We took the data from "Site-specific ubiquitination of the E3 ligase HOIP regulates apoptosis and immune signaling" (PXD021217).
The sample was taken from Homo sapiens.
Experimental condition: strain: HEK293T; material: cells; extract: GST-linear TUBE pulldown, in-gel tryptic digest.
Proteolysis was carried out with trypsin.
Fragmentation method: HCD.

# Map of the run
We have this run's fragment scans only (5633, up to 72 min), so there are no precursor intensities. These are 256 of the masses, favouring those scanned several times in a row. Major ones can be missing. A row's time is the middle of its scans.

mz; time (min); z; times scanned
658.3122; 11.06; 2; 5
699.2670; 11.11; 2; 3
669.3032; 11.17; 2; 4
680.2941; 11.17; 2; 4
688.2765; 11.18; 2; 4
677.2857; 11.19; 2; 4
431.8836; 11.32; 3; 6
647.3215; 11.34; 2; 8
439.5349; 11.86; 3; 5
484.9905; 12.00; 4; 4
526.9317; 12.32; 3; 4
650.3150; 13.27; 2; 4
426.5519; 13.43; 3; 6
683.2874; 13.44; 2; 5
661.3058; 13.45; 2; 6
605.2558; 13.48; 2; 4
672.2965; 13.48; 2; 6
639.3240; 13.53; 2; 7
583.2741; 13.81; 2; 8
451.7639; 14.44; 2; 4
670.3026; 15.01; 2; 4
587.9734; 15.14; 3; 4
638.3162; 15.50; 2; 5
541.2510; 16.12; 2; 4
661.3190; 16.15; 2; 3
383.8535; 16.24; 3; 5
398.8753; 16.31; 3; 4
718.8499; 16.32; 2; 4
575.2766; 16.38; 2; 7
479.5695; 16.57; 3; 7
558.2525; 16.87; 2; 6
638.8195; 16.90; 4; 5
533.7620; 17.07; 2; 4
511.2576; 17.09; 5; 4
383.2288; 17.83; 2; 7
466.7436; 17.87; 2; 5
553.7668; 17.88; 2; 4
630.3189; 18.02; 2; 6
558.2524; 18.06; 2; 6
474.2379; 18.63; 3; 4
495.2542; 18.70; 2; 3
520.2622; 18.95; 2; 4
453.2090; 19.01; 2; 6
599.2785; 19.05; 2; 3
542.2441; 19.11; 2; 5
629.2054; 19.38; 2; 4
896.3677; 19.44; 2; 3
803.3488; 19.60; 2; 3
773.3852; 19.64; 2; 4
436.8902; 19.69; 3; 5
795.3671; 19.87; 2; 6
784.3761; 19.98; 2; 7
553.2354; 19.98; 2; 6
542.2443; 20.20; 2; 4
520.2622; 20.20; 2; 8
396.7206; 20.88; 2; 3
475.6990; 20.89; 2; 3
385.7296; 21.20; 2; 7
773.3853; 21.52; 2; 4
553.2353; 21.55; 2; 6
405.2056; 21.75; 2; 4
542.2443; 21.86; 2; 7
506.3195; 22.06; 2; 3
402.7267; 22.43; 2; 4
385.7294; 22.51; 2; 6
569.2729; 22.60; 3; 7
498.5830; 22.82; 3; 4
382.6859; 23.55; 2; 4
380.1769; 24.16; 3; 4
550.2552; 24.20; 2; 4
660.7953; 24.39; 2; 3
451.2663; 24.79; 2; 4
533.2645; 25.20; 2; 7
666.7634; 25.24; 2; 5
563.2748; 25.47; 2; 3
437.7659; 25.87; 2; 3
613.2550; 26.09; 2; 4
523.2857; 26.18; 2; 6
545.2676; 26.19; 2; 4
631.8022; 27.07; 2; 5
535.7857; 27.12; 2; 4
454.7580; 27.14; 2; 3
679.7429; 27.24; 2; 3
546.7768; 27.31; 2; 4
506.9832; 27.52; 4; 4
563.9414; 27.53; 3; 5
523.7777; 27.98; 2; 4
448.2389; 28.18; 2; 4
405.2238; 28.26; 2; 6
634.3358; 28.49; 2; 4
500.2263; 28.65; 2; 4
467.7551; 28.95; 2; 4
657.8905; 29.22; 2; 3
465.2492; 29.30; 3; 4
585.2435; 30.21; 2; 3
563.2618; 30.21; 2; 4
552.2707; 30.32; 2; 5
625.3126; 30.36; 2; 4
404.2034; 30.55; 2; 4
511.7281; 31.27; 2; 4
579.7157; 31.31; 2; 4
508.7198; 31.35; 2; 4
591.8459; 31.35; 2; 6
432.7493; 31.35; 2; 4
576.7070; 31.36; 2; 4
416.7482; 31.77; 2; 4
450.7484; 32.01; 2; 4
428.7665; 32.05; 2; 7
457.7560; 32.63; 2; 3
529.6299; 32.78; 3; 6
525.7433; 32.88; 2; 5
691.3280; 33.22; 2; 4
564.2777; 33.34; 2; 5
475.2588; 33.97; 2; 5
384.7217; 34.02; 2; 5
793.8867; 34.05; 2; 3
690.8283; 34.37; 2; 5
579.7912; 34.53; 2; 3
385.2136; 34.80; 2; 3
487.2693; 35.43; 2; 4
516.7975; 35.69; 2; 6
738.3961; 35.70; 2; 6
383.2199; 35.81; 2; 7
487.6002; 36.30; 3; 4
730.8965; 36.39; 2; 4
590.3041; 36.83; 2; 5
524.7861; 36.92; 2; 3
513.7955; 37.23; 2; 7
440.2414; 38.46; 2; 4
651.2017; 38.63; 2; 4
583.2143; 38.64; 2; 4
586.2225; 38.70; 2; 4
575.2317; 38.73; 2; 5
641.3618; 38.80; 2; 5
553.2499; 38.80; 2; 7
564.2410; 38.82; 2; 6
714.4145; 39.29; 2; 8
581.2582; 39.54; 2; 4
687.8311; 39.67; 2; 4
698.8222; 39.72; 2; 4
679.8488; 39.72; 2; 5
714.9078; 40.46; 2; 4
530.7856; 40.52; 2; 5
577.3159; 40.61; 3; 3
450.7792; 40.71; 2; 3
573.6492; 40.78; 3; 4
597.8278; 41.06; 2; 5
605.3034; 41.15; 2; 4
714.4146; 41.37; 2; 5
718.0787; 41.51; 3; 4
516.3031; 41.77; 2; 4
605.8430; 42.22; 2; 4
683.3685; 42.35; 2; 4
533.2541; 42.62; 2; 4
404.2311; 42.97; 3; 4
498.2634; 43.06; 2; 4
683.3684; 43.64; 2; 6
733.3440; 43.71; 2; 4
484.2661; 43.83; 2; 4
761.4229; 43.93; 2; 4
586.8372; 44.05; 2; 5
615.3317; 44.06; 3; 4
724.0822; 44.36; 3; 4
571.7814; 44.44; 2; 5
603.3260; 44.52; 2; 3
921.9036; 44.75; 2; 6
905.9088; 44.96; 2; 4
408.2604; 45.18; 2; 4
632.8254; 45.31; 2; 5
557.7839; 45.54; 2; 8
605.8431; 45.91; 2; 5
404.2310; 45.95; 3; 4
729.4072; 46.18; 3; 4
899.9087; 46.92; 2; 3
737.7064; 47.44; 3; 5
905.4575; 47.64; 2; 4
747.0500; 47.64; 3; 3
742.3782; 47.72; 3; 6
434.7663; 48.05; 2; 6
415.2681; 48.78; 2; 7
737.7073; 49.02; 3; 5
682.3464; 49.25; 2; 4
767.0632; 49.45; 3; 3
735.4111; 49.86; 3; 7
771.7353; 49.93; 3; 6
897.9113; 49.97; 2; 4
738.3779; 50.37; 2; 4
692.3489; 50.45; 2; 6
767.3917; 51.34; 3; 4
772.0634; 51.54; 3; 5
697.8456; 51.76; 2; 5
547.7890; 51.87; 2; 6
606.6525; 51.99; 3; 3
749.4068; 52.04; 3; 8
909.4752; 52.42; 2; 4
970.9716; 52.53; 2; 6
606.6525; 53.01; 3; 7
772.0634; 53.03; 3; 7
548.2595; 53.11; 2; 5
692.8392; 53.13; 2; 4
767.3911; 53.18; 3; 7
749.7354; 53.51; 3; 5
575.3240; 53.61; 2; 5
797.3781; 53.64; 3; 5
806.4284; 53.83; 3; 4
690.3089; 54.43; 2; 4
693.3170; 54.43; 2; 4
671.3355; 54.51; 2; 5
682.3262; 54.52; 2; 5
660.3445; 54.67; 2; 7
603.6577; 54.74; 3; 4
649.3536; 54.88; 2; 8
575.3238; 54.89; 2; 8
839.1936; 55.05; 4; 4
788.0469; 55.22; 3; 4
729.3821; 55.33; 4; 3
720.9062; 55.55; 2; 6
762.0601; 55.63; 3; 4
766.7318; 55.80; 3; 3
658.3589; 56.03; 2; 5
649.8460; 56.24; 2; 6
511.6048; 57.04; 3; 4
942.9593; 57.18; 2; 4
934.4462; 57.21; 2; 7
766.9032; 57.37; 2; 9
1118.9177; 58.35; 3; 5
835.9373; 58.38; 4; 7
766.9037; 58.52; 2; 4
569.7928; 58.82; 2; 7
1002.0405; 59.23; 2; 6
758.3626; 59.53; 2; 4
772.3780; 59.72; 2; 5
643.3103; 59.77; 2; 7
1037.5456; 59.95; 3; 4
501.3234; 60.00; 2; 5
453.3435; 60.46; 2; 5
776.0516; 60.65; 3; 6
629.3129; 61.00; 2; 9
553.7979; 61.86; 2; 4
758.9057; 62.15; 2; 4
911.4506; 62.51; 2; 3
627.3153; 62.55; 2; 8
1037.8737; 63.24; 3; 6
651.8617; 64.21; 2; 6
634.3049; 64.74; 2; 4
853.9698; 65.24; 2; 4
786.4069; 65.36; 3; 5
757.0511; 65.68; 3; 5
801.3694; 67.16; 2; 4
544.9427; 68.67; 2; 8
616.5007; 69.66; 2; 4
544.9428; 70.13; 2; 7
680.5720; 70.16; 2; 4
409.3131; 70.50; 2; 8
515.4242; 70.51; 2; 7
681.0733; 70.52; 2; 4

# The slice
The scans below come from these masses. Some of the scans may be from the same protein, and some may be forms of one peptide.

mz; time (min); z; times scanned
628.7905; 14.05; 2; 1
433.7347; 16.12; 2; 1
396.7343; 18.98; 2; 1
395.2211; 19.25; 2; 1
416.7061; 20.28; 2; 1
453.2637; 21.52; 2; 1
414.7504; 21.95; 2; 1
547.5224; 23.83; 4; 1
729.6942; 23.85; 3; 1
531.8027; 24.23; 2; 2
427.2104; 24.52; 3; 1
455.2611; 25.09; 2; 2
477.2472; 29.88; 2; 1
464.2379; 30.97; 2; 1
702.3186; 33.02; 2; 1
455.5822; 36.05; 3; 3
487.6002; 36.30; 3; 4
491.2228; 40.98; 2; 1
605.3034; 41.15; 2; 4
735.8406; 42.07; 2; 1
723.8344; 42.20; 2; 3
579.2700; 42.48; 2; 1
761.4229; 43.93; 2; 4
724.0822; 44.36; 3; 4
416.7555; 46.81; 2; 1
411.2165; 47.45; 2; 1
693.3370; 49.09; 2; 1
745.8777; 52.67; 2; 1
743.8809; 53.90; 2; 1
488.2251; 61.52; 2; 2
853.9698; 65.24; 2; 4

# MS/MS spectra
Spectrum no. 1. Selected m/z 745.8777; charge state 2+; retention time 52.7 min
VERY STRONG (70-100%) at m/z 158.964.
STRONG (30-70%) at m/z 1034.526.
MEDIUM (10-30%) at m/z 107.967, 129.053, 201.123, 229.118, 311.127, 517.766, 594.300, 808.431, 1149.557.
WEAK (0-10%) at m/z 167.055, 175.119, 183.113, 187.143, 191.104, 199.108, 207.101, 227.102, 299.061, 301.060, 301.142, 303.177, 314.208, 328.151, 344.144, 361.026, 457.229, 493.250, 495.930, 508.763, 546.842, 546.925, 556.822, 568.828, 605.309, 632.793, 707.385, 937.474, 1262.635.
Fragment annotation: 175.119 (y1) | 303.177 (y2) | 493.250 (y3) | 594.300 (y4) | 707.385 (y5) | 808.431 (y6) | 937.474 (y7) | 1034.526 (y8) | 517.766 (y8++) | 1149.557 (y9) | 1262.635 (y10) | 229.118 (b2) | 457.229 (b4) | 508.763 (y8-H2O++) | 201.123 (a2) | 314.208 (a3) | 199.108 (int. PE-CO) | 227.102 (int. PE) | 328.151 (int. PET) | 344.144 (int. DID)
Plausible peptides: {"LDIDPETITW(kyn)QR": "90%"}
Source protein: C-1-tetrahydrofolate synthase, cytoplasmic (MTHFD1, P11586)

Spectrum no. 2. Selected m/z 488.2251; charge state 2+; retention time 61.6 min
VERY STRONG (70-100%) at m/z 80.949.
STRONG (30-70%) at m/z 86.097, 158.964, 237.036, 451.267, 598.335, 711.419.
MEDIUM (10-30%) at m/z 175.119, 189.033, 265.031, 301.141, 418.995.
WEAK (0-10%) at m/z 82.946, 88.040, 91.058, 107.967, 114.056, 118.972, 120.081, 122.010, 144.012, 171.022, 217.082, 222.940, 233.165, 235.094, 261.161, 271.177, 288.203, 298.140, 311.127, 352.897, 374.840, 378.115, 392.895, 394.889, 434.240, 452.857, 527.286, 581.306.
Fragment annotation: 175.119 (y1) | 288.203 (y2) | 451.267 (y3) | 598.335 (y4) | 711.419 (y5) | 265.031 (b2) | 378.115 (b3) | 271.177 (y2-NH3) | 434.240 (y3-NH3) | 581.306 (y4-NH3) | 88.040 (a1) | 237.036 (a2) | 233.165 (int. LF-CO) | 261.161 (int. LF) | 86.097 (imm. L/I) | 120.081 (imm. F)
Plausible peptides: {"DC[+45.9877]LFYLR": "90%"}
Source protein: E3 ubiquitin-protein ligase RNF31 (RNF31, Q96EP0)

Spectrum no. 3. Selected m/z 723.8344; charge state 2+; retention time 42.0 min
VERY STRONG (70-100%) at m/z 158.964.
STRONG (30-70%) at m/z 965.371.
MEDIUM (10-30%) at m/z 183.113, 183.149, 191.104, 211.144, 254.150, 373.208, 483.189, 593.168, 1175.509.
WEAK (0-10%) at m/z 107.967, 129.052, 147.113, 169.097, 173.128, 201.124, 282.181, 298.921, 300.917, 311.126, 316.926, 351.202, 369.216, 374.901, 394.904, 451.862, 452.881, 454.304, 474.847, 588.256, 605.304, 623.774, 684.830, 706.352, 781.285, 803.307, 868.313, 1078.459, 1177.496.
Fragment annotation: 147.113 (y1) | 373.208 (y3) | 781.285 (y7) | 868.313 (y8) | 965.371 (y9) | 483.189 (y9++) | 1078.459 (y10) | 1175.509 (y11) | 588.256 (y11++) | 623.774 (y12++) | 201.124 (b2) | 369.216 (b4) | 183.113 (b2-H2O) | 254.150 (b3-H2O) | 351.202 (b4-H2O) | 173.128 (a2) | 169.097 (int. AP) | 183.149 (int. PL-CO) | 211.144 (int. PL) | 282.181 (int. APL) | 593.168 (int. PSSC[+45.9877]GD)
Plausible peptides: {"LSAPLPSSC[+45.9877]GDPEK": "90%"}
Source protein: E3 ubiquitin-protein ligase RNF31 (RNF31, Q96EP0)

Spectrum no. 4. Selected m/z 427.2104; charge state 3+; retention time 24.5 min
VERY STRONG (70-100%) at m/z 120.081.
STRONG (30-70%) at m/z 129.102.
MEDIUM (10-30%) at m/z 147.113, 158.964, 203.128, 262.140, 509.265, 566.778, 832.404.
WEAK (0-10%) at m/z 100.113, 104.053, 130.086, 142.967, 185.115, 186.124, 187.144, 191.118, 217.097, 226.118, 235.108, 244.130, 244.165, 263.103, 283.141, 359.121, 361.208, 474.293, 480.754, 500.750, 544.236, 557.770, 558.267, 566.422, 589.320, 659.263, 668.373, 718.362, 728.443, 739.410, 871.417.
Fragment annotation: 147.113 (y1) | 262.140 (y2) | 361.208 (y3) | 474.293 (y4) | 589.320 (y5) | 718.362 (y6) | 832.404 (y7) | 480.754 (y8++) | 509.265 (y9++) | 566.778 (y10++) | 263.103 (b2) | 129.102 (y1-H2O) | 130.086 (y1-NH3) | 244.130 (y2-H2O) | 557.770 (y10-H2O++) | 558.267 (y10-NH3++) | 235.108 (a2) | 186.124 (int. GK) | 359.121 (int. NED) | 120.081 (imm. F)
Plausible peptides: {"FDGKNEDLVDK": "99%"}
Source protein: Ubiquitin thioesterase otulin (OTULIN, Q96BN8)

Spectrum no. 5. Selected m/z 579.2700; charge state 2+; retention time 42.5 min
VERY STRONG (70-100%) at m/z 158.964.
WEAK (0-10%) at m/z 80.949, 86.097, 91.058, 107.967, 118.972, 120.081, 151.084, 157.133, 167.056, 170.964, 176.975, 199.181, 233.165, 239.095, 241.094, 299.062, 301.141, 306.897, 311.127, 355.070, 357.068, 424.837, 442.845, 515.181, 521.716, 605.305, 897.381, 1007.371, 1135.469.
Fragment annotation: 897.381 (y8) | 233.165 (a2) | 86.097 (imm. L/I) | 120.081 (imm. F)
Plausible peptides: {"LFNTAVC[+45.9877]ESK": "60%"}
Source protein: N-alpha-acetyltransferase 15, NatA auxiliary subunit (NAA15, Q9BXJ9), if the peptide is right

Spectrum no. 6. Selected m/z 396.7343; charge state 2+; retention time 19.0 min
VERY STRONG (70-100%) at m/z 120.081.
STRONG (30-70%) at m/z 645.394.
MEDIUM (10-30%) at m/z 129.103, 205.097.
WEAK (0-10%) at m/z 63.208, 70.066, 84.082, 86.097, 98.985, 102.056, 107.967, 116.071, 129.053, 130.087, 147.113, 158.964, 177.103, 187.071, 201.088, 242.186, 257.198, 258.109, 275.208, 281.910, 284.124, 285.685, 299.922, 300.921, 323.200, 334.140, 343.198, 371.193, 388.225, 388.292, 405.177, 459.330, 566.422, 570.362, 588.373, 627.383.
Fragment annotation: 147.113 (y1) | 275.208 (y2) | 388.292 (y3) | 459.330 (y4) | 588.373 (y5) | 645.394 (y6) | 323.200 (y6++) | 205.097 (b2) | 334.140 (b3) | 405.177 (b4) | 129.103 (y1-H2O) | 130.087 (y1-NH3) | 257.198 (y2-H2O) | 570.362 (y5-H2O) | 285.685 (y5-H2O++) | 627.383 (y6-H2O) | 177.103 (a2) | 388.225 (p-NH3++) | 187.071 (int. GE) | 201.088 (int. EA) | 242.186 (int. LK) | 258.109 (int. GEA) | 371.193 (int. GEAL) | 84.082 (imm. K-NH3) | 86.097 (imm. L/I) | 102.056 (imm. E) | 120.081 (imm. F)
Plausible peptides: {"FGEALKK": "99%"}
Source protein: N-alpha-acetyltransferase 15, NatA auxiliary subunit (NAA15, Q9BXJ9)

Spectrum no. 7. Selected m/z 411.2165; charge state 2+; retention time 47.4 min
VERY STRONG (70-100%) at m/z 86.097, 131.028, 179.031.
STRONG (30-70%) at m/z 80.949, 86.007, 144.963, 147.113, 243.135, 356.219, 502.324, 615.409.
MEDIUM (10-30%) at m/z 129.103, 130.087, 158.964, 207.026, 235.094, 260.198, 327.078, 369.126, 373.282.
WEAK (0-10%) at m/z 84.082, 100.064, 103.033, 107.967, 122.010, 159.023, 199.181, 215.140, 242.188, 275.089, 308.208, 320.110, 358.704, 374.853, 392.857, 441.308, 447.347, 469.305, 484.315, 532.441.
Fragment annotation: 147.113 (y1) | 260.198 (y2) | 373.282 (y3) | 502.324 (y4) | 615.409 (y5) | 308.208 (y5++) | 207.026 (b2) | 320.110 (b3) | 129.103 (y1-H2O) | 130.087 (y1-NH3) | 242.188 (y2-H2O) | 484.315 (y4-H2O) | 179.031 (a2) | 215.140 (int. LE-CO) | 243.135 (int. LE) | 356.219 (int. LEL) | 469.305 (int. LELI) | 84.082 (imm. K-NH3) | 86.097 (imm. L/I)
Plausible peptides: {"GC[+45.9877]LELIK": "90%"}
Source protein: C-1-tetrahydrofolate synthase, cytoplasmic (MTHFD1, P11586)

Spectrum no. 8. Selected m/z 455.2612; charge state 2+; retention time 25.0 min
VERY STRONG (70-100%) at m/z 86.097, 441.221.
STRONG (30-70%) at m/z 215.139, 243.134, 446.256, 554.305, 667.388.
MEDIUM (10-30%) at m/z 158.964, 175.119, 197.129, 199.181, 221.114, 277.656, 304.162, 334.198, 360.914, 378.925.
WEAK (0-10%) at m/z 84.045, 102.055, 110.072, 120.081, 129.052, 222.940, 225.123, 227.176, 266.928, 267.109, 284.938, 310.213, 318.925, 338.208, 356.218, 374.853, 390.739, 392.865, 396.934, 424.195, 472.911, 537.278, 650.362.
Fragment annotation: 175.119 (y1) | 304.162 (y2) | 441.221 (y3) | 554.305 (y4) | 277.656 (y4++) | 667.388 (y5) | 334.198 (y5++) | 390.739 (y6++) | 243.134 (b2) | 356.218 (b3) | 424.195 (y3-NH3) | 537.278 (y4-NH3) | 650.362 (y5-NH3) | 225.123 (b2-H2O) | 338.208 (b3-H2O) | 102.055 (a1) | 215.139 (a2) | 446.256 (p-H2O++) | 199.181 (int. LL-CO) | 227.176 (int. LL) | 267.109 (int. HE) | 84.045 (imm. E-H2O) | 86.097 (imm. L/I) | 110.072 (imm. H)
Plausible peptides: {"ELLIHER": "99%"}
Source protein: Ubiquitin thioesterase otulin (OTULIN, Q96BN8)

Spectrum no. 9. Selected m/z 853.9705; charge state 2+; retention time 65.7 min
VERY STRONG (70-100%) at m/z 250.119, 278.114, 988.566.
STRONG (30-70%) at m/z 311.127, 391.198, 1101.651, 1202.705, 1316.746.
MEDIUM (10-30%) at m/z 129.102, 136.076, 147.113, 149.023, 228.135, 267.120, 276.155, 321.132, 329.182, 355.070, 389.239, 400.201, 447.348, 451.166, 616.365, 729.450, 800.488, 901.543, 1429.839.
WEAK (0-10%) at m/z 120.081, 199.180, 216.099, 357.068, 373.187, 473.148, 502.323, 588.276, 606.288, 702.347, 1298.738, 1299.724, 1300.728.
Fragment annotation: 147.113 (y1) | 276.155 (y2) | 389.239 (y3) | 502.323 (y4) | 616.365 (y5) | 729.450 (y6) | 800.488 (y7) | 901.543 (y8) | 988.566 (y9) | 1101.651 (y10) | 1202.705 (y11) | 1316.746 (y12) | 1429.839 (y13) | 278.114 (b2) | 391.198 (b3) | 606.288 (b5) | 129.102 (y1-H2O) | 1298.738 (y12-H2O) | 1299.724 (y12-NH3) | 373.187 (b3-H2O) | 588.276 (b5-H2O) | 702.347 (b6-NH3) | 250.119 (a2) | 216.099 (int. NT) | 228.135 (int. LN) | 329.182 (int. LNT) | 136.076 (imm. Y) | 1300.728 (y12-NH3 13C)
Plausible peptides: {"NYLNTLSTALNILEK": "99%"}
Source protein: E3 ubiquitin-protein ligase RNF31 (RNF31, Q96EP0)

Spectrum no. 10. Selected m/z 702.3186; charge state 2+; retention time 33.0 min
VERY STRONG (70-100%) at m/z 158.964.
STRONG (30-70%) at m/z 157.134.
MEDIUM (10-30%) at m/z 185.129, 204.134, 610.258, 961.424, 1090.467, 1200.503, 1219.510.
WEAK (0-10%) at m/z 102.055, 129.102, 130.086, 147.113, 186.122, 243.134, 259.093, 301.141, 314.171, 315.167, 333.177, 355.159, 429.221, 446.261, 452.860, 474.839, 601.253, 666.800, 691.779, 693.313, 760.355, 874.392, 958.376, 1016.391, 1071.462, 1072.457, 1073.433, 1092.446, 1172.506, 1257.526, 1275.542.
Fragment annotation: -
Plausible peptides: no peptide assigned

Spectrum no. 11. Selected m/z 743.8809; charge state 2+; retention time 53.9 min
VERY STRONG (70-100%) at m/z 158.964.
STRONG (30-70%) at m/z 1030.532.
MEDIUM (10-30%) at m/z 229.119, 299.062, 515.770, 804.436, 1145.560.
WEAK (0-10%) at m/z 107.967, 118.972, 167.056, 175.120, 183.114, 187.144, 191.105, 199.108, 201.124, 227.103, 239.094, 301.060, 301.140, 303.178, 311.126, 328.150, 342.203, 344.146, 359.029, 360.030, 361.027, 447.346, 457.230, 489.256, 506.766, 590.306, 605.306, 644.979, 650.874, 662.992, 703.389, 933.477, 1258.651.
Relative to scan 1, this peptide measures about 3.99 Da lighter. Recurring here: scan 1's b2, b4, y1 and y2. Shifted by that mass: scan 1's y3 to 489.256, y4 to 590.306, y5 to 703.389, y6 to 804.436, y7 to 933.477.
Fragment annotation: 175.120 (y1) | 303.178 (y2) | 489.256 (y3) | 590.306 (y4) | 703.389 (y5) | 804.436 (y6) | 933.477 (y7) | 1030.532 (y8) | 515.770 (y8++) | 1145.560 (y9) | 1258.651 (y10) | 229.119 (b2) | 342.203 (b3) | 457.230 (b4) | 506.766 (y8-H2O++) | 201.124 (a2) | 199.108 (int. PE-CO) | 227.103 (int. PE) | 328.150 (int. PET) | 344.146 (int. DID)
Plausible peptides: {"LDIDPETITWQR": "99%"}
Source protein: C-1-tetrahydrofolate synthase, cytoplasmic (MTHFD1, P11586)

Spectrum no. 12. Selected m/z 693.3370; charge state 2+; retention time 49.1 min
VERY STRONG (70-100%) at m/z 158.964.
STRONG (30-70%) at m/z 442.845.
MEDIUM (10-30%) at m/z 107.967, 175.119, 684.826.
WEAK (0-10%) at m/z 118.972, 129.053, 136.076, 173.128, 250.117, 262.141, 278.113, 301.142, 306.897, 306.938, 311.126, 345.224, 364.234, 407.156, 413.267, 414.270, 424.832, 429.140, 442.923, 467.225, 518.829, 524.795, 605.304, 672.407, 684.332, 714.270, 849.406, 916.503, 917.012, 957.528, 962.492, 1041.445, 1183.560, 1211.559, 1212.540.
Fragment annotation: 175.119 (y1) | 345.224 (y3) | 672.407 (y6) | 957.528 (y9) | 278.113 (b2) | 429.140 (b3) | 714.270 (b6) | 1041.445 (b9) | 1211.559 (b11) | 250.117 (a2) | 1183.560 (a11) | 684.332 (p-H2O++) | 684.826 (p-NH3++) | 136.076 (imm. Y)
Plausible peptides: {"NYELGDVVEAVR + a sodium ion in place of a proton (+21.982 Da) (site open)": "40%"}
Source protein: E3 ubiquitin-protein ligase RNF31 (RNF31, Q96EP0), if the peptide is right

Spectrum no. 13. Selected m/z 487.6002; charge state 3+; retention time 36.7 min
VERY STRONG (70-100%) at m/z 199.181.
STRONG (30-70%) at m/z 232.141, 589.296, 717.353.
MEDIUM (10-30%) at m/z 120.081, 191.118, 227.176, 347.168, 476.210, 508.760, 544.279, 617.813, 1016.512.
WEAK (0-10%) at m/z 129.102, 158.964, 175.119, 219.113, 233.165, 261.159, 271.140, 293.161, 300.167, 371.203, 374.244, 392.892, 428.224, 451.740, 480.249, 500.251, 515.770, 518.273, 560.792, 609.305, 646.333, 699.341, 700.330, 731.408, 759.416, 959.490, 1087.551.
Fragment annotation: 175.119 (y1) | 232.141 (y2) | 347.168 (y3) | 476.210 (y4) | 589.296 (y5) | 717.353 (y6) | 959.490 (y7) | 480.249 (y7++) | 1016.512 (y8) | 508.760 (y8++) | 1087.551 (y9) | 544.279 (y9++) | 617.813 (y10++) | 227.176 (b2) | 374.244 (b3) | 699.341 (y6-H2O) | 700.330 (y6-NH3) | 500.251 (y8-NH3++) | 609.305 (y10-NH3++) | 199.181 (a2) | 191.118 (int. FA-CO) | 219.113 (int. FA) | 233.165 (int. IF-CO) | 261.159 (int. IF) | 300.167 (int. GK(gg)) | 371.203 (int. K(gg)Q) | 428.224 (int. GK(gg)Q) | 518.273 (int. FAGK(gg)) | 120.081 (imm. F)
Plausible peptides: {"LIFAGK(gg)QLEDGR": "99%"}
Source protein: Polyubiquitin-C (UBC, P0CG48) (or a close relative)

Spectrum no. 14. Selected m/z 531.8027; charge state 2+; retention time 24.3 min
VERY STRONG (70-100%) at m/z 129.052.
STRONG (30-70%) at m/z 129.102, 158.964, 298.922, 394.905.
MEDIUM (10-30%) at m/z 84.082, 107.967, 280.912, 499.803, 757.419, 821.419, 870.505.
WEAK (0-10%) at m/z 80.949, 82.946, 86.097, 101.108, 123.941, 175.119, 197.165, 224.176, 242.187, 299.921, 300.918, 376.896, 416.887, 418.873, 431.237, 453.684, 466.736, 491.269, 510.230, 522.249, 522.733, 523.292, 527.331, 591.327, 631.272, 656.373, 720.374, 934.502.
Fragment annotation: 175.119 (y1) | 591.327 (y5) | 720.374 (y6) | 821.419 (y7) | 934.502 (y8) | 242.187 (b2) | 527.331 (y5-CH4SO) | 656.373 (y6-CH4SO) | 757.419 (y7-CH4SO) | 870.505 (y8-CH4SO) | 224.176 (b2-H2O) | 101.108 (a1) | 499.803 (p-CH4SO++) | 523.292 (p-NH3++) | 84.082 (imm. K-NH3) | 86.097 (imm. L/I)
Plausible peptides: {"KLTEGVLM(ox)R": "90%"}
Source protein: E3 ubiquitin-protein ligase RNF31 (RNF31, Q96EP0)

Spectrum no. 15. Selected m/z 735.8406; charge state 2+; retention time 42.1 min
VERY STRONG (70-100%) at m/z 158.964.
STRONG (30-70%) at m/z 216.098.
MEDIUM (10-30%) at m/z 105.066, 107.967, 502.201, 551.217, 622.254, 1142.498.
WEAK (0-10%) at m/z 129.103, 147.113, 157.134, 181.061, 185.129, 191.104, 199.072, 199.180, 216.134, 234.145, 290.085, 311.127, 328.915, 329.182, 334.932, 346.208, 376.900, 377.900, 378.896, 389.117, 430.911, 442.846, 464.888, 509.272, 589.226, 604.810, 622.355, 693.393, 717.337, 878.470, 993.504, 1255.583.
Fragment annotation: 147.113 (y1) | 346.208 (y3) | 509.272 (y4) | 622.355 (y5) | 693.393 (y6) | 878.470 (y8) | 993.504 (y9) | 1142.498 (y10) | 1255.583 (y11) | 216.098 (b2) | 329.182 (b3) | 129.103 (y1-H2O) | 199.072 (b2-NH3)
Plausible peptides: {"SQIC[+45.9877]DNAALYAQK": "90%"}
Source protein: Exportin-2 (CSE1L, P55060)

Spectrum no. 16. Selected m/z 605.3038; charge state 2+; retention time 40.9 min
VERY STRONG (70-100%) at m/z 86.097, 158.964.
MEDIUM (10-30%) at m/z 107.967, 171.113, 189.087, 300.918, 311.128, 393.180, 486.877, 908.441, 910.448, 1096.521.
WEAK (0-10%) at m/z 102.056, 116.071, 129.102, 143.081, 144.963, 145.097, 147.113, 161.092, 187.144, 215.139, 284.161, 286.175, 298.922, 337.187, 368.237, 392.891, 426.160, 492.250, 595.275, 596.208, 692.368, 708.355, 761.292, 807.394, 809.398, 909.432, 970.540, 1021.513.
Fragment annotation: 147.113 (y1) | 337.187 (y2) | 595.275 (y4) | 708.355 (y5) | 809.398 (y6) | 910.448 (y7) | 1096.521 (y9) | 171.113 (b2) | 129.102 (y1-H2O) | 86.097 (imm. L/I) | 102.056 (imm. E)
Plausible peptides: {"LGETTLEEW(kyn)K": "90%"}
Source protein: TRPM8 channel-associated factor 1 (TCAF1, Q9Y4C2)

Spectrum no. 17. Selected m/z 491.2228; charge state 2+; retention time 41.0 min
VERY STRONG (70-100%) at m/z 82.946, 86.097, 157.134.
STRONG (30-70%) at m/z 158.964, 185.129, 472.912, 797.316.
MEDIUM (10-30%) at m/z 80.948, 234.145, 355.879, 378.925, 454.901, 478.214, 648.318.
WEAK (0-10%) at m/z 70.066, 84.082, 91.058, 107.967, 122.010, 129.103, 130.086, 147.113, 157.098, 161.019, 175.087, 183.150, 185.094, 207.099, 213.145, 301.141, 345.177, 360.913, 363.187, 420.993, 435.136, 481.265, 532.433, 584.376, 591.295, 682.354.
Fragment annotation: 147.113 (y1) | 234.145 (y2) | 363.187 (y3) | 478.214 (y4) | 591.295 (y5) | 648.318 (y6) | 797.316 (y7) | 185.129 (b2) | 129.103 (y1-H2O) | 130.086 (y1-NH3) | 345.177 (y3-H2O) | 157.134 (a2) | 435.136 (int. C[+45.9877]GLD) | 84.082 (imm. K-NH3) | 86.097 (imm. L/I)
Plausible peptides: {"ALC[+45.9877]GLDESK": "90%"}
Source protein: Lon protease homolog, mitochondrial (LONP1, P36776)

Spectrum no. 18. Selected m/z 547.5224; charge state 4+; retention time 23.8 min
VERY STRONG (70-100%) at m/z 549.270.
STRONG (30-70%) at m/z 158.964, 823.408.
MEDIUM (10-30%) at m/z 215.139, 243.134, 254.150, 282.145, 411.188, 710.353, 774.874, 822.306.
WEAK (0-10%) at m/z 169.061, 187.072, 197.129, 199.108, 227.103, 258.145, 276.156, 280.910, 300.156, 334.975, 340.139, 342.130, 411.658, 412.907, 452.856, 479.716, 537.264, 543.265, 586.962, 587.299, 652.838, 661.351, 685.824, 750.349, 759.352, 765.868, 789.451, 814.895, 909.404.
Fragment annotation: 276.156 (y2) | 661.351 (y5) | 789.451 (y6) | 652.838 (y10++) | 710.353 (y11++) | 774.874 (y12++) | 823.408 (y13++) | 549.270 (y13+++) | 586.962 (y14+++) | 187.072 (b2) | 300.156 (b3) | 258.145 (y2-H2O) | 765.868 (y12-H2O++) | 814.895 (y13-NH3++) | 169.061 (b2-H2O) | 282.145 (b3-H2O) | 411.188 (b4-H2O) | 543.265 (p-NH3++++) | 199.108 (int. PE-CO) | 215.139 (int. LE-CO) | 227.103 (int. PE) | 243.134 (int. LE) | 342.130 (int. PED) | 587.299 (y14+++ 13C)
Plausible peptides: {"EGLELPEDEEEKKKQEEK": "99%"}
Source protein: Heat shock protein HSP 90-alpha (HSP90AA1, P07900) (or a close relative)

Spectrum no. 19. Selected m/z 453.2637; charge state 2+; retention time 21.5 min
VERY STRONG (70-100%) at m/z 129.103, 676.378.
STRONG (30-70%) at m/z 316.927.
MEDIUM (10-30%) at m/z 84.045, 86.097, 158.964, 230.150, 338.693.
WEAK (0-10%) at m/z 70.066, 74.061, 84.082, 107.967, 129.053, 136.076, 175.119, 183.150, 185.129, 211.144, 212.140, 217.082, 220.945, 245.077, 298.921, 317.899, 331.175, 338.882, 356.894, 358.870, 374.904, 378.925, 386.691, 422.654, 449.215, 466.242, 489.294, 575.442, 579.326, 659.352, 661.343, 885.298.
Fragment annotation: 175.119 (y1) | 466.242 (y3) | 579.326 (y4) | 676.378 (y5) | 338.693 (y5++) | 230.150 (b2) | 449.215 (y3-NH3) | 659.352 (y5-NH3) | 212.140 (b2-H2O) | 74.061 (a1) | 183.150 (int. PI-CO) | 211.144 (int. PI) | 70.066 (imm. P) | 84.082 (imm. K-NH3) | 86.097 (imm. L/I)
Plausible peptides: {"TKPIW(kyn)TR": "90%"}
Source protein: Heat shock protein HSP 90-beta (HSP90AB1, P08238) (or a close relative)

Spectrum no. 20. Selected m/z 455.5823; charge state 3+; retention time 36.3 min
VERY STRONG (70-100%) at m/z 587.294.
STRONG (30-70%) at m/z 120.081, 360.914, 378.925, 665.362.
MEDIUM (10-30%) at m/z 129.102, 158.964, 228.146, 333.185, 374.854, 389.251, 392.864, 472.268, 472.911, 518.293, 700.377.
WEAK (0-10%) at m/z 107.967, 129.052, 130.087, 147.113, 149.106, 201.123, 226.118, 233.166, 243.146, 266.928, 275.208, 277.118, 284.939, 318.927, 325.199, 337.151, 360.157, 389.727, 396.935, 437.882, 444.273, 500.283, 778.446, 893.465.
Fragment annotation: 147.113 (y1) | 275.208 (y2) | 389.251 (y3) | 518.293 (y4) | 665.362 (y5) | 333.185 (y5++) | 778.446 (y6) | 389.727 (y6++) | 893.465 (y7) | 228.146 (b2) | 325.199 (b3) | 472.268 (b4) | 587.294 (b5) | 700.377 (b6) | 129.102 (y1-H2O) | 130.087 (y1-NH3) | 500.283 (y4-H2O) | 444.273 (a4) | 243.146 (int. NK) | 277.118 (int. FE) | 360.157 (int. PFD) | 120.081 (imm. F)
Plausible peptides: {"RAPFDLFENKK": "99%"}
Source protein: Heat shock protein HSP 90-beta (HSP90AB1, P08238) (or a close relative)

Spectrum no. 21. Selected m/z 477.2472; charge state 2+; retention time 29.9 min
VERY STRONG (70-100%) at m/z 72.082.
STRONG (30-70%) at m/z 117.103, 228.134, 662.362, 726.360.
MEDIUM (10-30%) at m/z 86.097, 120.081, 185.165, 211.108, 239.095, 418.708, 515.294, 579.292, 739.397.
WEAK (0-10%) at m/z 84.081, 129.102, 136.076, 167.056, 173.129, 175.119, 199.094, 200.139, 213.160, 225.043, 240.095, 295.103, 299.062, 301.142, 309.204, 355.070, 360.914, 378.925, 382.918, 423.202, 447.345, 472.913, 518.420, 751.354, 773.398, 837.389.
Fragment annotation: 175.119 (y1) | 423.202 (y3) | 579.292 (y5) | 726.360 (y6) | 228.134 (b2) | 515.294 (y5-CH4SO) | 662.362 (y6-CH4SO) | 837.389 (y7-NH3) | 418.708 (y7-H2O++) | 211.108 (b2-NH3) | 200.139 (a2) | 72.082 (imm. V) | 120.081 (imm. F)
Plausible peptides: {"VQFGVM(ox)TR": "99%"}
Source protein: Hepatocyte growth factor-regulated tyrosine kinase substrate (HGS, O14964)

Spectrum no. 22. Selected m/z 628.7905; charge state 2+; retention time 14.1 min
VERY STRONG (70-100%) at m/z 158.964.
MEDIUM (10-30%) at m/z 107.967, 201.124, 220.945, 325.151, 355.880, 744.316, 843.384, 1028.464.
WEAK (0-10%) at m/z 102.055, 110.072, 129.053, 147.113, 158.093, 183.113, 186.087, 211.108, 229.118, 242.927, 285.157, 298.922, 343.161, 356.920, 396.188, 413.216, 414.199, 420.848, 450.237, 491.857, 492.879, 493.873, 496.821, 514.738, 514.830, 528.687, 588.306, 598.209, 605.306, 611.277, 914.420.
Fragment annotation: 147.113 (y1) | 413.216 (y3) | 744.316 (y6) | 843.384 (y7) | 914.420 (y8) | 1028.464 (y9) | 514.738 (y9++) | 229.118 (b2) | 343.161 (b3) | 414.199 (b4) | 211.108 (b2-H2O) | 325.151 (b3-H2O) | 396.188 (b4-H2O) | 102.055 (a1) | 201.124 (a2) | 285.157 (int. VNA) | 110.072 (imm. H)
Plausible peptides: {"EVNAVDSEHEK": "99%"}
Source protein: Insulin-degrading enzyme (IDE, P14735)

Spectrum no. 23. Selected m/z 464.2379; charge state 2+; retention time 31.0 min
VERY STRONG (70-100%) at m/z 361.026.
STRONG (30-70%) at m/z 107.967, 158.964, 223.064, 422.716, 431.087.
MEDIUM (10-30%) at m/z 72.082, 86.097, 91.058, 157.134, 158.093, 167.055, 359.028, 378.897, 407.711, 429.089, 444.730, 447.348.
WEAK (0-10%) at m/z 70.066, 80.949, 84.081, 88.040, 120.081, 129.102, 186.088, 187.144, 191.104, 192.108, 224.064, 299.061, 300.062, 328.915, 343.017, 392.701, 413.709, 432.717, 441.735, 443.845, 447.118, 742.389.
Fragment annotation: 742.389 (y6) | 186.088 (b2) | 158.093 (a2) | 86.097 (imm. L/I)
Plausible peptides: {"NAGYYALR": "60%"}
Source protein: Pyruvate dehydrogenase phosphatase regulatory subunit, mitochondrial (PDPR, Q8NCN5), if the peptide is right

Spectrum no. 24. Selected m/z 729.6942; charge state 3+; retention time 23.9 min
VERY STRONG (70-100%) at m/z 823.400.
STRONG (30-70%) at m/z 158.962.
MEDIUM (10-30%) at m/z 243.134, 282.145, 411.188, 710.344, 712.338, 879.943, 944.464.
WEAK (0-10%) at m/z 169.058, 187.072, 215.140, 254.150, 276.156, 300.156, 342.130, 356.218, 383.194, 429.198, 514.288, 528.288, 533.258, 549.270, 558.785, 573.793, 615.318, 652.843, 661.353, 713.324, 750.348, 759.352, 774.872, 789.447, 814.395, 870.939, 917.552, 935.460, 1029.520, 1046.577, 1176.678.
Same neutral mass as scan 18, at another charge and at about the same time. Shared peaks include that scan's b2, b3, y2, y5, y6, y10++, y12++ and y13++.
Fragment annotation: 276.156 (y2) | 533.258 (y4) | 661.353 (y5) | 789.447 (y6) | 1046.577 (y8) | 652.843 (y10++) | 774.872 (y12++) | 823.400 (y13++) | 879.943 (y14++) | 944.464 (y15++) | 1029.520 (y17++) | 187.072 (b2) | 300.156 (b3) | 429.198 (b4) | 814.395 (y13-H2O++) | 870.939 (y14-H2O++) | 935.460 (y15-H2O++) | 169.058 (b2-H2O) | 282.145 (b3-H2O) | 411.188 (b4-H2O) | 215.140 (int. LE-CO) | 243.134 (int. LE) | 342.130 (int. PED) | 356.218 (int. LEL)
Plausible peptides: {"EGLELPEDEEEKKKQEEK": "99%"}
Source protein: Heat shock protein HSP 90-alpha (HSP90AA1, P07900) (or a close relative)

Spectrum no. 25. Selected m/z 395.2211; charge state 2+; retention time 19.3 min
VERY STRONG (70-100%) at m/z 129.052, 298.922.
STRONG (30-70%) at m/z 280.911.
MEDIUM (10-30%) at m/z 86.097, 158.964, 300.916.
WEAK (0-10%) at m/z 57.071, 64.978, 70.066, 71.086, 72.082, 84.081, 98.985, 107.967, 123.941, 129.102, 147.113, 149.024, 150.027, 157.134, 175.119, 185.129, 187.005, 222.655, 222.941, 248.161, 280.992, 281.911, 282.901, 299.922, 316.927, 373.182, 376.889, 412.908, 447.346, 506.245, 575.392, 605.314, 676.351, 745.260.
Fragment annotation: 147.113 (y1) | 248.161 (y2) | 506.245 (y4) | 605.314 (y5) | 676.351 (y6) | 185.129 (b2) | 129.102 (y1-H2O) | 157.134 (a2) | 72.082 (imm. V) | 84.081 (imm. K-NH3) | 86.097 (imm. L/I)
Plausible peptides: {"LAVEETK": "90%"}
Source protein: N-alpha-acetyltransferase 15, NatA auxiliary subunit (NAA15, Q9BXJ9)

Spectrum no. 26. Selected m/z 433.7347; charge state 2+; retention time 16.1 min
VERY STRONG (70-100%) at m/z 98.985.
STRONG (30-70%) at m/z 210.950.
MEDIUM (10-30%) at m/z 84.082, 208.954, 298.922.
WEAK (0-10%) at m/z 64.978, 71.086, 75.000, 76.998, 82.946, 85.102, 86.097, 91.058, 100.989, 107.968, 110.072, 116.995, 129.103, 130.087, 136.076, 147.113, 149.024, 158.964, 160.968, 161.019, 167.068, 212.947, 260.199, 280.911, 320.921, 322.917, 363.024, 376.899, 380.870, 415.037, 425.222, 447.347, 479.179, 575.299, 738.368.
Fragment annotation: 147.113 (y1) | 260.199 (y2) | 575.299 (y5) | 738.368 (y6) | 129.103 (y1-H2O) | 130.087 (y1-NH3) | 425.222 (p-NH3++) | 84.082 (imm. K-NH3) | 86.097 (imm. L/I) | 136.076 (imm. Y)
Plausible peptides: {"KYDEAIK": "90%"}
Source protein: N-alpha-acetyltransferase 15, NatA auxiliary subunit (NAA15, Q9BXJ9) (or a close relative)

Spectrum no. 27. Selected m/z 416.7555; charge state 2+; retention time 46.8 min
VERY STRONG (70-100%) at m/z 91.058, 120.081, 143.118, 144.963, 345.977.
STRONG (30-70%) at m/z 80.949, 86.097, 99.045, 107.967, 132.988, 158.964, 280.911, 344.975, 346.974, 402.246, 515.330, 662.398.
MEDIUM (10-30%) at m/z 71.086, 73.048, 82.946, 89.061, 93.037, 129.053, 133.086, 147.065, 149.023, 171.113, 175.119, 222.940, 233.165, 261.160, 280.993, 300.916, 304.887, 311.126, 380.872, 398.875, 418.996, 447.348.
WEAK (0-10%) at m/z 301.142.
Fragment annotation: 175.119 (y1) | 402.246 (y3) | 515.330 (y4) | 662.398 (y5) | 171.113 (b2) | 143.118 (a2) | 86.097 (imm. L/I) | 120.081 (imm. F)
Plausible peptides: {"GIFLLNR": "95%"}
Source protein: Serine/threonine-protein phosphatase 4 regulatory subunit 3A (PPP4R3A, Q6IN85) (or a close relative)

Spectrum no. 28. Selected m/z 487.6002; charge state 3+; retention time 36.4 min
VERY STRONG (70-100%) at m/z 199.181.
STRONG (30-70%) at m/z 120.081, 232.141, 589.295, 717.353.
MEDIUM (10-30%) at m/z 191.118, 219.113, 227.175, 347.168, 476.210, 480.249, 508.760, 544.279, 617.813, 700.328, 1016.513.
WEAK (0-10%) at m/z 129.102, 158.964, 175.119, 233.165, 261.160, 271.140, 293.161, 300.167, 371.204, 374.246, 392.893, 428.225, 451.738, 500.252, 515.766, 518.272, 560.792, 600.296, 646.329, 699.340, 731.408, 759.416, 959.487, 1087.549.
The same precursor as scan 13 and at about the same time. The peaks in common include that scan's y6, y7, y7++, y8, y8++, y9, y9++ and y10++.
Fragment annotation: 175.119 (y1) | 232.141 (y2) | 347.168 (y3) | 476.210 (y4) | 589.295 (y5) | 717.353 (y6) | 959.487 (y7) | 480.249 (y7++) | 1016.513 (y8) | 508.760 (y8++) | 1087.549 (y9) | 544.279 (y9++) | 617.813 (y10++) | 227.175 (b2) | 374.246 (b3) | 699.340 (y6-H2O) | 700.328 (y6-NH3) | 500.252 (y8-NH3++) | 199.181 (a2) | 191.118 (int. FA-CO) | 219.113 (int. FA) | 233.165 (int. IF-CO) | 261.160 (int. IF) | 300.167 (int. GK(gg)) | 371.204 (int. K(gg)Q) | 428.225 (int. GK(gg)Q) | 518.272 (int. FAGK(gg)) | 120.081 (imm. F)
Plausible peptides: {"LIFAGK(gg)QLEDGR": "99%"}
Source protein: Polyubiquitin-C (UBC, P0CG48) (or a close relative)

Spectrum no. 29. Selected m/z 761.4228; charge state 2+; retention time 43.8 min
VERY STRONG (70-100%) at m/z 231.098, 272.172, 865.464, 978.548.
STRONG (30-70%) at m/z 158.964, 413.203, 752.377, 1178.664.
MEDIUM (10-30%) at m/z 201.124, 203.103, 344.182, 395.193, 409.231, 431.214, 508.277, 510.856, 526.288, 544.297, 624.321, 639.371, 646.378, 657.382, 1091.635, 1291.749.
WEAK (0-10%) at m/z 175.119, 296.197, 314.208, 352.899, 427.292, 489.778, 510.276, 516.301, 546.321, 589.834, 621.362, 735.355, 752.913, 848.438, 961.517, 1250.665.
Fragment annotation: 175.119 (y1) | 272.172 (y2) | 409.231 (y3) | 510.276 (y4) | 624.321 (y5) | 752.377 (y6) | 865.464 (y7) | 978.548 (y8) | 489.778 (y8++) | 1091.635 (y9) | 546.321 (y9++) | 1178.664 (y10) | 589.834 (y10++) | 1291.749 (y11) | 646.378 (y11++) | 231.098 (b2) | 344.182 (b3) | 431.214 (b4) | 544.297 (b5) | 657.382 (b6) | 1250.665 (b11) | 735.355 (y6-NH3) | 848.438 (y7-NH3) | 961.517 (y8-NH3) | 413.203 (b4-H2O) | 526.288 (b5-H2O) | 639.371 (b6-H2O) | 203.103 (a2) | 516.301 (a5) | 752.913 (p-NH3++) | 201.124 (int. LS) | 296.197 (int. LSL-H2O) | 314.208 (int. LSL) | 427.292 (int. LSLL)
Plausible peptides: {"TELSLLLQNTHPR": "99%"}
Source protein: E3 ubiquitin-protein ligase RNF31 (RNF31, Q96EP0)

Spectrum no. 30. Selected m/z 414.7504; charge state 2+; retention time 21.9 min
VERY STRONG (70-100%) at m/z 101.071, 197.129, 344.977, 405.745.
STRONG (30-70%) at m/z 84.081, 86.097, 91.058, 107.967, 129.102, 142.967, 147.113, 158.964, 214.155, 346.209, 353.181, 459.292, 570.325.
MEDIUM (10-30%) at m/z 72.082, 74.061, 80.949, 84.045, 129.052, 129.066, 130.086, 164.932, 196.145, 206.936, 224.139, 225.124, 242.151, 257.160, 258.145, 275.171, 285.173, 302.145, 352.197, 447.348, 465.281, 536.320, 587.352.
Fragment annotation: 147.113 (y1) | 275.171 (y2) | 346.209 (y3) | 459.292 (y4) | 587.352 (y5) | 242.151 (b2) | 129.102 (y1-H2O) | 130.086 (y1-NH3) | 257.160 (y2-H2O) | 258.145 (y2-NH3) | 570.325 (y5-NH3) | 224.139 (b2-H2O) | 225.124 (b2-NH3) | 352.197 (b3-H2O) | 353.181 (b3-NH3) | 465.281 (b4-H2O) | 536.320 (b5-H2O) | 101.071 (a1) | 214.155 (a2) | 405.745 (p-H2O++) | 84.045 (imm. Q-NH3) | 84.081 (imm. K-NH3) | 86.097 (imm. L/I)
Plausible peptides: {"QIQLAQK": "99%"}
Source protein: Hepatocyte growth factor-regulated tyrosine kinase substrate (HGS, O14964)

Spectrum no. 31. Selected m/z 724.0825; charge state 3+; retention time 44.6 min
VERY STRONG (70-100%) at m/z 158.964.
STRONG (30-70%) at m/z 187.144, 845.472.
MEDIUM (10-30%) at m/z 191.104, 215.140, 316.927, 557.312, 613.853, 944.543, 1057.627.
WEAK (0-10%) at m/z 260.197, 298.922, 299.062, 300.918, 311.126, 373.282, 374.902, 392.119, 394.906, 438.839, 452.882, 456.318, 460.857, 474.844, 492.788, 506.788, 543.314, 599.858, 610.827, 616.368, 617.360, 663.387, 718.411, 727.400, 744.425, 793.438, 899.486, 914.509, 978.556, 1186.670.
Fragment annotation: 944.543 (y9) | 1186.670 (y11) | 718.411 (p-NH3+++)
Plausible peptides: {"SAISVTVLNVIEGPVFRPGSK": "55%"}
Source protein: Desmoglein-1 (DSG1, Q02413), a common contaminant, if the peptide is right

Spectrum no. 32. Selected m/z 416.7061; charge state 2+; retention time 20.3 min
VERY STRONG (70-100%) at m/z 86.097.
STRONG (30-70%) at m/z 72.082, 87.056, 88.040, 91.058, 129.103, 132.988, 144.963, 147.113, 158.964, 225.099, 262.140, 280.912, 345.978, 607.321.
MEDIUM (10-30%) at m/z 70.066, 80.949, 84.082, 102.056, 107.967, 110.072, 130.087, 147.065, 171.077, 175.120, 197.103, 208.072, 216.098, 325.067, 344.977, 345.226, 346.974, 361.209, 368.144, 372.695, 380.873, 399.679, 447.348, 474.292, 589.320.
Compared with scan 4, this peptide measures about 447.21 Da lighter. Shared peaks include that scan's y1, y2, y3, y4 and y5.
Fragment annotation: 147.113 (y1) | 262.140 (y2) | 361.209 (y3) | 474.292 (y4) | 589.320 (y5) | 129.103 (y1-H2O) | 130.087 (y1-NH3) | 87.056 (a1) | 216.098 (a2) | 72.082 (imm. V) | 84.082 (imm. K-NH3) | 86.097 (imm. L/I) | 88.040 (imm. D) | 102.056 (imm. E)
Plausible peptides: {"NEDLVDK": "99%"}
Source protein: Ubiquitin thioesterase otulin (OTULIN, Q96BN8)

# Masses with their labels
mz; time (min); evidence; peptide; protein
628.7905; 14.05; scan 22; EVNAVDSEHEK; IDE
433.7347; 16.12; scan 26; KYDEAIK; NAA15 (or a close relative)
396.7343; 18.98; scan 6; FGEALKK; NAA15
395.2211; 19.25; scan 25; LAVEETK; NAA15
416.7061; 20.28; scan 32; NEDLVDK; OTULIN
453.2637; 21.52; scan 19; TKPIW(kyn)TR; HSP90AB1 (or a close relative)
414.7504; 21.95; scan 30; QIQLAQK; HGS
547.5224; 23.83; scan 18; EGLELPEDEEEKKKQEEK; HSP90AA1 (or a close relative)
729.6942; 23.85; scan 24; EGLELPEDEEEKKKQEEK; HSP90AA1 (or a close relative)
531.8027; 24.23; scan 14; KLTEGVLM(ox)R; RNF31
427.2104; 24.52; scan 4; FDGKNEDLVDK; OTULIN
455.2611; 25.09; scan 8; ELLIHER; OTULIN
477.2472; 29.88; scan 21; VQFGVM(ox)TR; HGS
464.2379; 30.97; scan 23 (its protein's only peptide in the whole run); NAGYYALR (uncertain); PDPR, if the peptide is right (rests on one peptide)
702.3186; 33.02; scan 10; unknown; -
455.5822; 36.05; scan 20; RAPFDLFENKK; HSP90AB1 (or a close relative)
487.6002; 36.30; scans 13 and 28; LIFAGK(gg)QLEDGR; UBC (or a close relative)
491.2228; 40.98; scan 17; ALC[+45.9877]GLDESK; LONP1
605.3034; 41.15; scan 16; LGETTLEEW(kyn)K; TCAF1
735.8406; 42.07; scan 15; SQIC[+45.9877]DNAALYAQK; CSE1L
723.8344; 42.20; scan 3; LSAPLPSSC[+45.9877]GDPEK; RNF31
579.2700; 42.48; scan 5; LFNTAVC[+45.9877]ESK (uncertain); NAA15, if the peptide is right
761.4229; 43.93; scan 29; TELSLLLQNTHPR; RNF31
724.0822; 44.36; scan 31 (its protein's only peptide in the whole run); SAISVTVLNVIEGPVFRPGSK (uncertain); DSG1, a contaminant, if the peptide is right (rests on one peptide)
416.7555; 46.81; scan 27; GIFLLNR; PPP4R3A (or a close relative)
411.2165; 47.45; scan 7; GC[+45.9877]LELIK; MTHFD1
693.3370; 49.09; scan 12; NYELGDVVEAVR, carrying a sodium ion in place of a proton (+21.982 Da) at an undetermined site (only a guess); RNF31, if the peptide is right
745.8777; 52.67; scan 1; LDIDPETITW(kyn)QR; MTHFD1
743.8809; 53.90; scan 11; LDIDPETITWQR; MTHFD1
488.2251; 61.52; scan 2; DC[+45.9877]LFYLR; RNF31
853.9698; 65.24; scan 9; NYLNTLSTALNILEK; RNF31

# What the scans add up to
- Scans 1, 7 and 11: 2 peptides of C-1-tetrahydrofolate synthase, cytoplasmic (MTHFD1, P11586). These scans cover residues 151-157 and 521-532 of its 935 residues.
- Scans 2, 3, 9, 14 and 29: 5 peptides of E3 ubiquitin-protein ligase RNF31 (RNF31, Q96EP0). These scans cover residues 67-81, 158-170, 465-478, 784-792 and 929-935 of its 1072 residues. Scan 12 may belong here too.
- Scans 4, 8 and 32: 3 peptides of Ubiquitin thioesterase otulin (OTULIN, Q96BN8). These scans cover residues 67-73 and 177-187 of its 352 residues.
- Scans 6, 25 and 26: 3 peptides of N-alpha-acetyltransferase 15, NatA auxiliary subunit (NAA15, Q9BXJ9). These scans cover residues 95-101, 224-230 and 501-507 of its 866 residues. 1 of the peptides could also come from a close relative. Scan 5 may belong here too.
- Scans 19 and 20: 2 peptides of Heat shock protein HSP 90-beta (HSP90AB1, P08238). These scans cover residues 285-291 and 338-348 of its 724 residues. Each could also come from a close relative.
- Scans 21 and 30: 2 peptides of Hepatocyte growth factor-regulated tyrosine kinase substrate (HGS, O14964). These scans cover residues 171-178 and 507-513 of its 777 residues.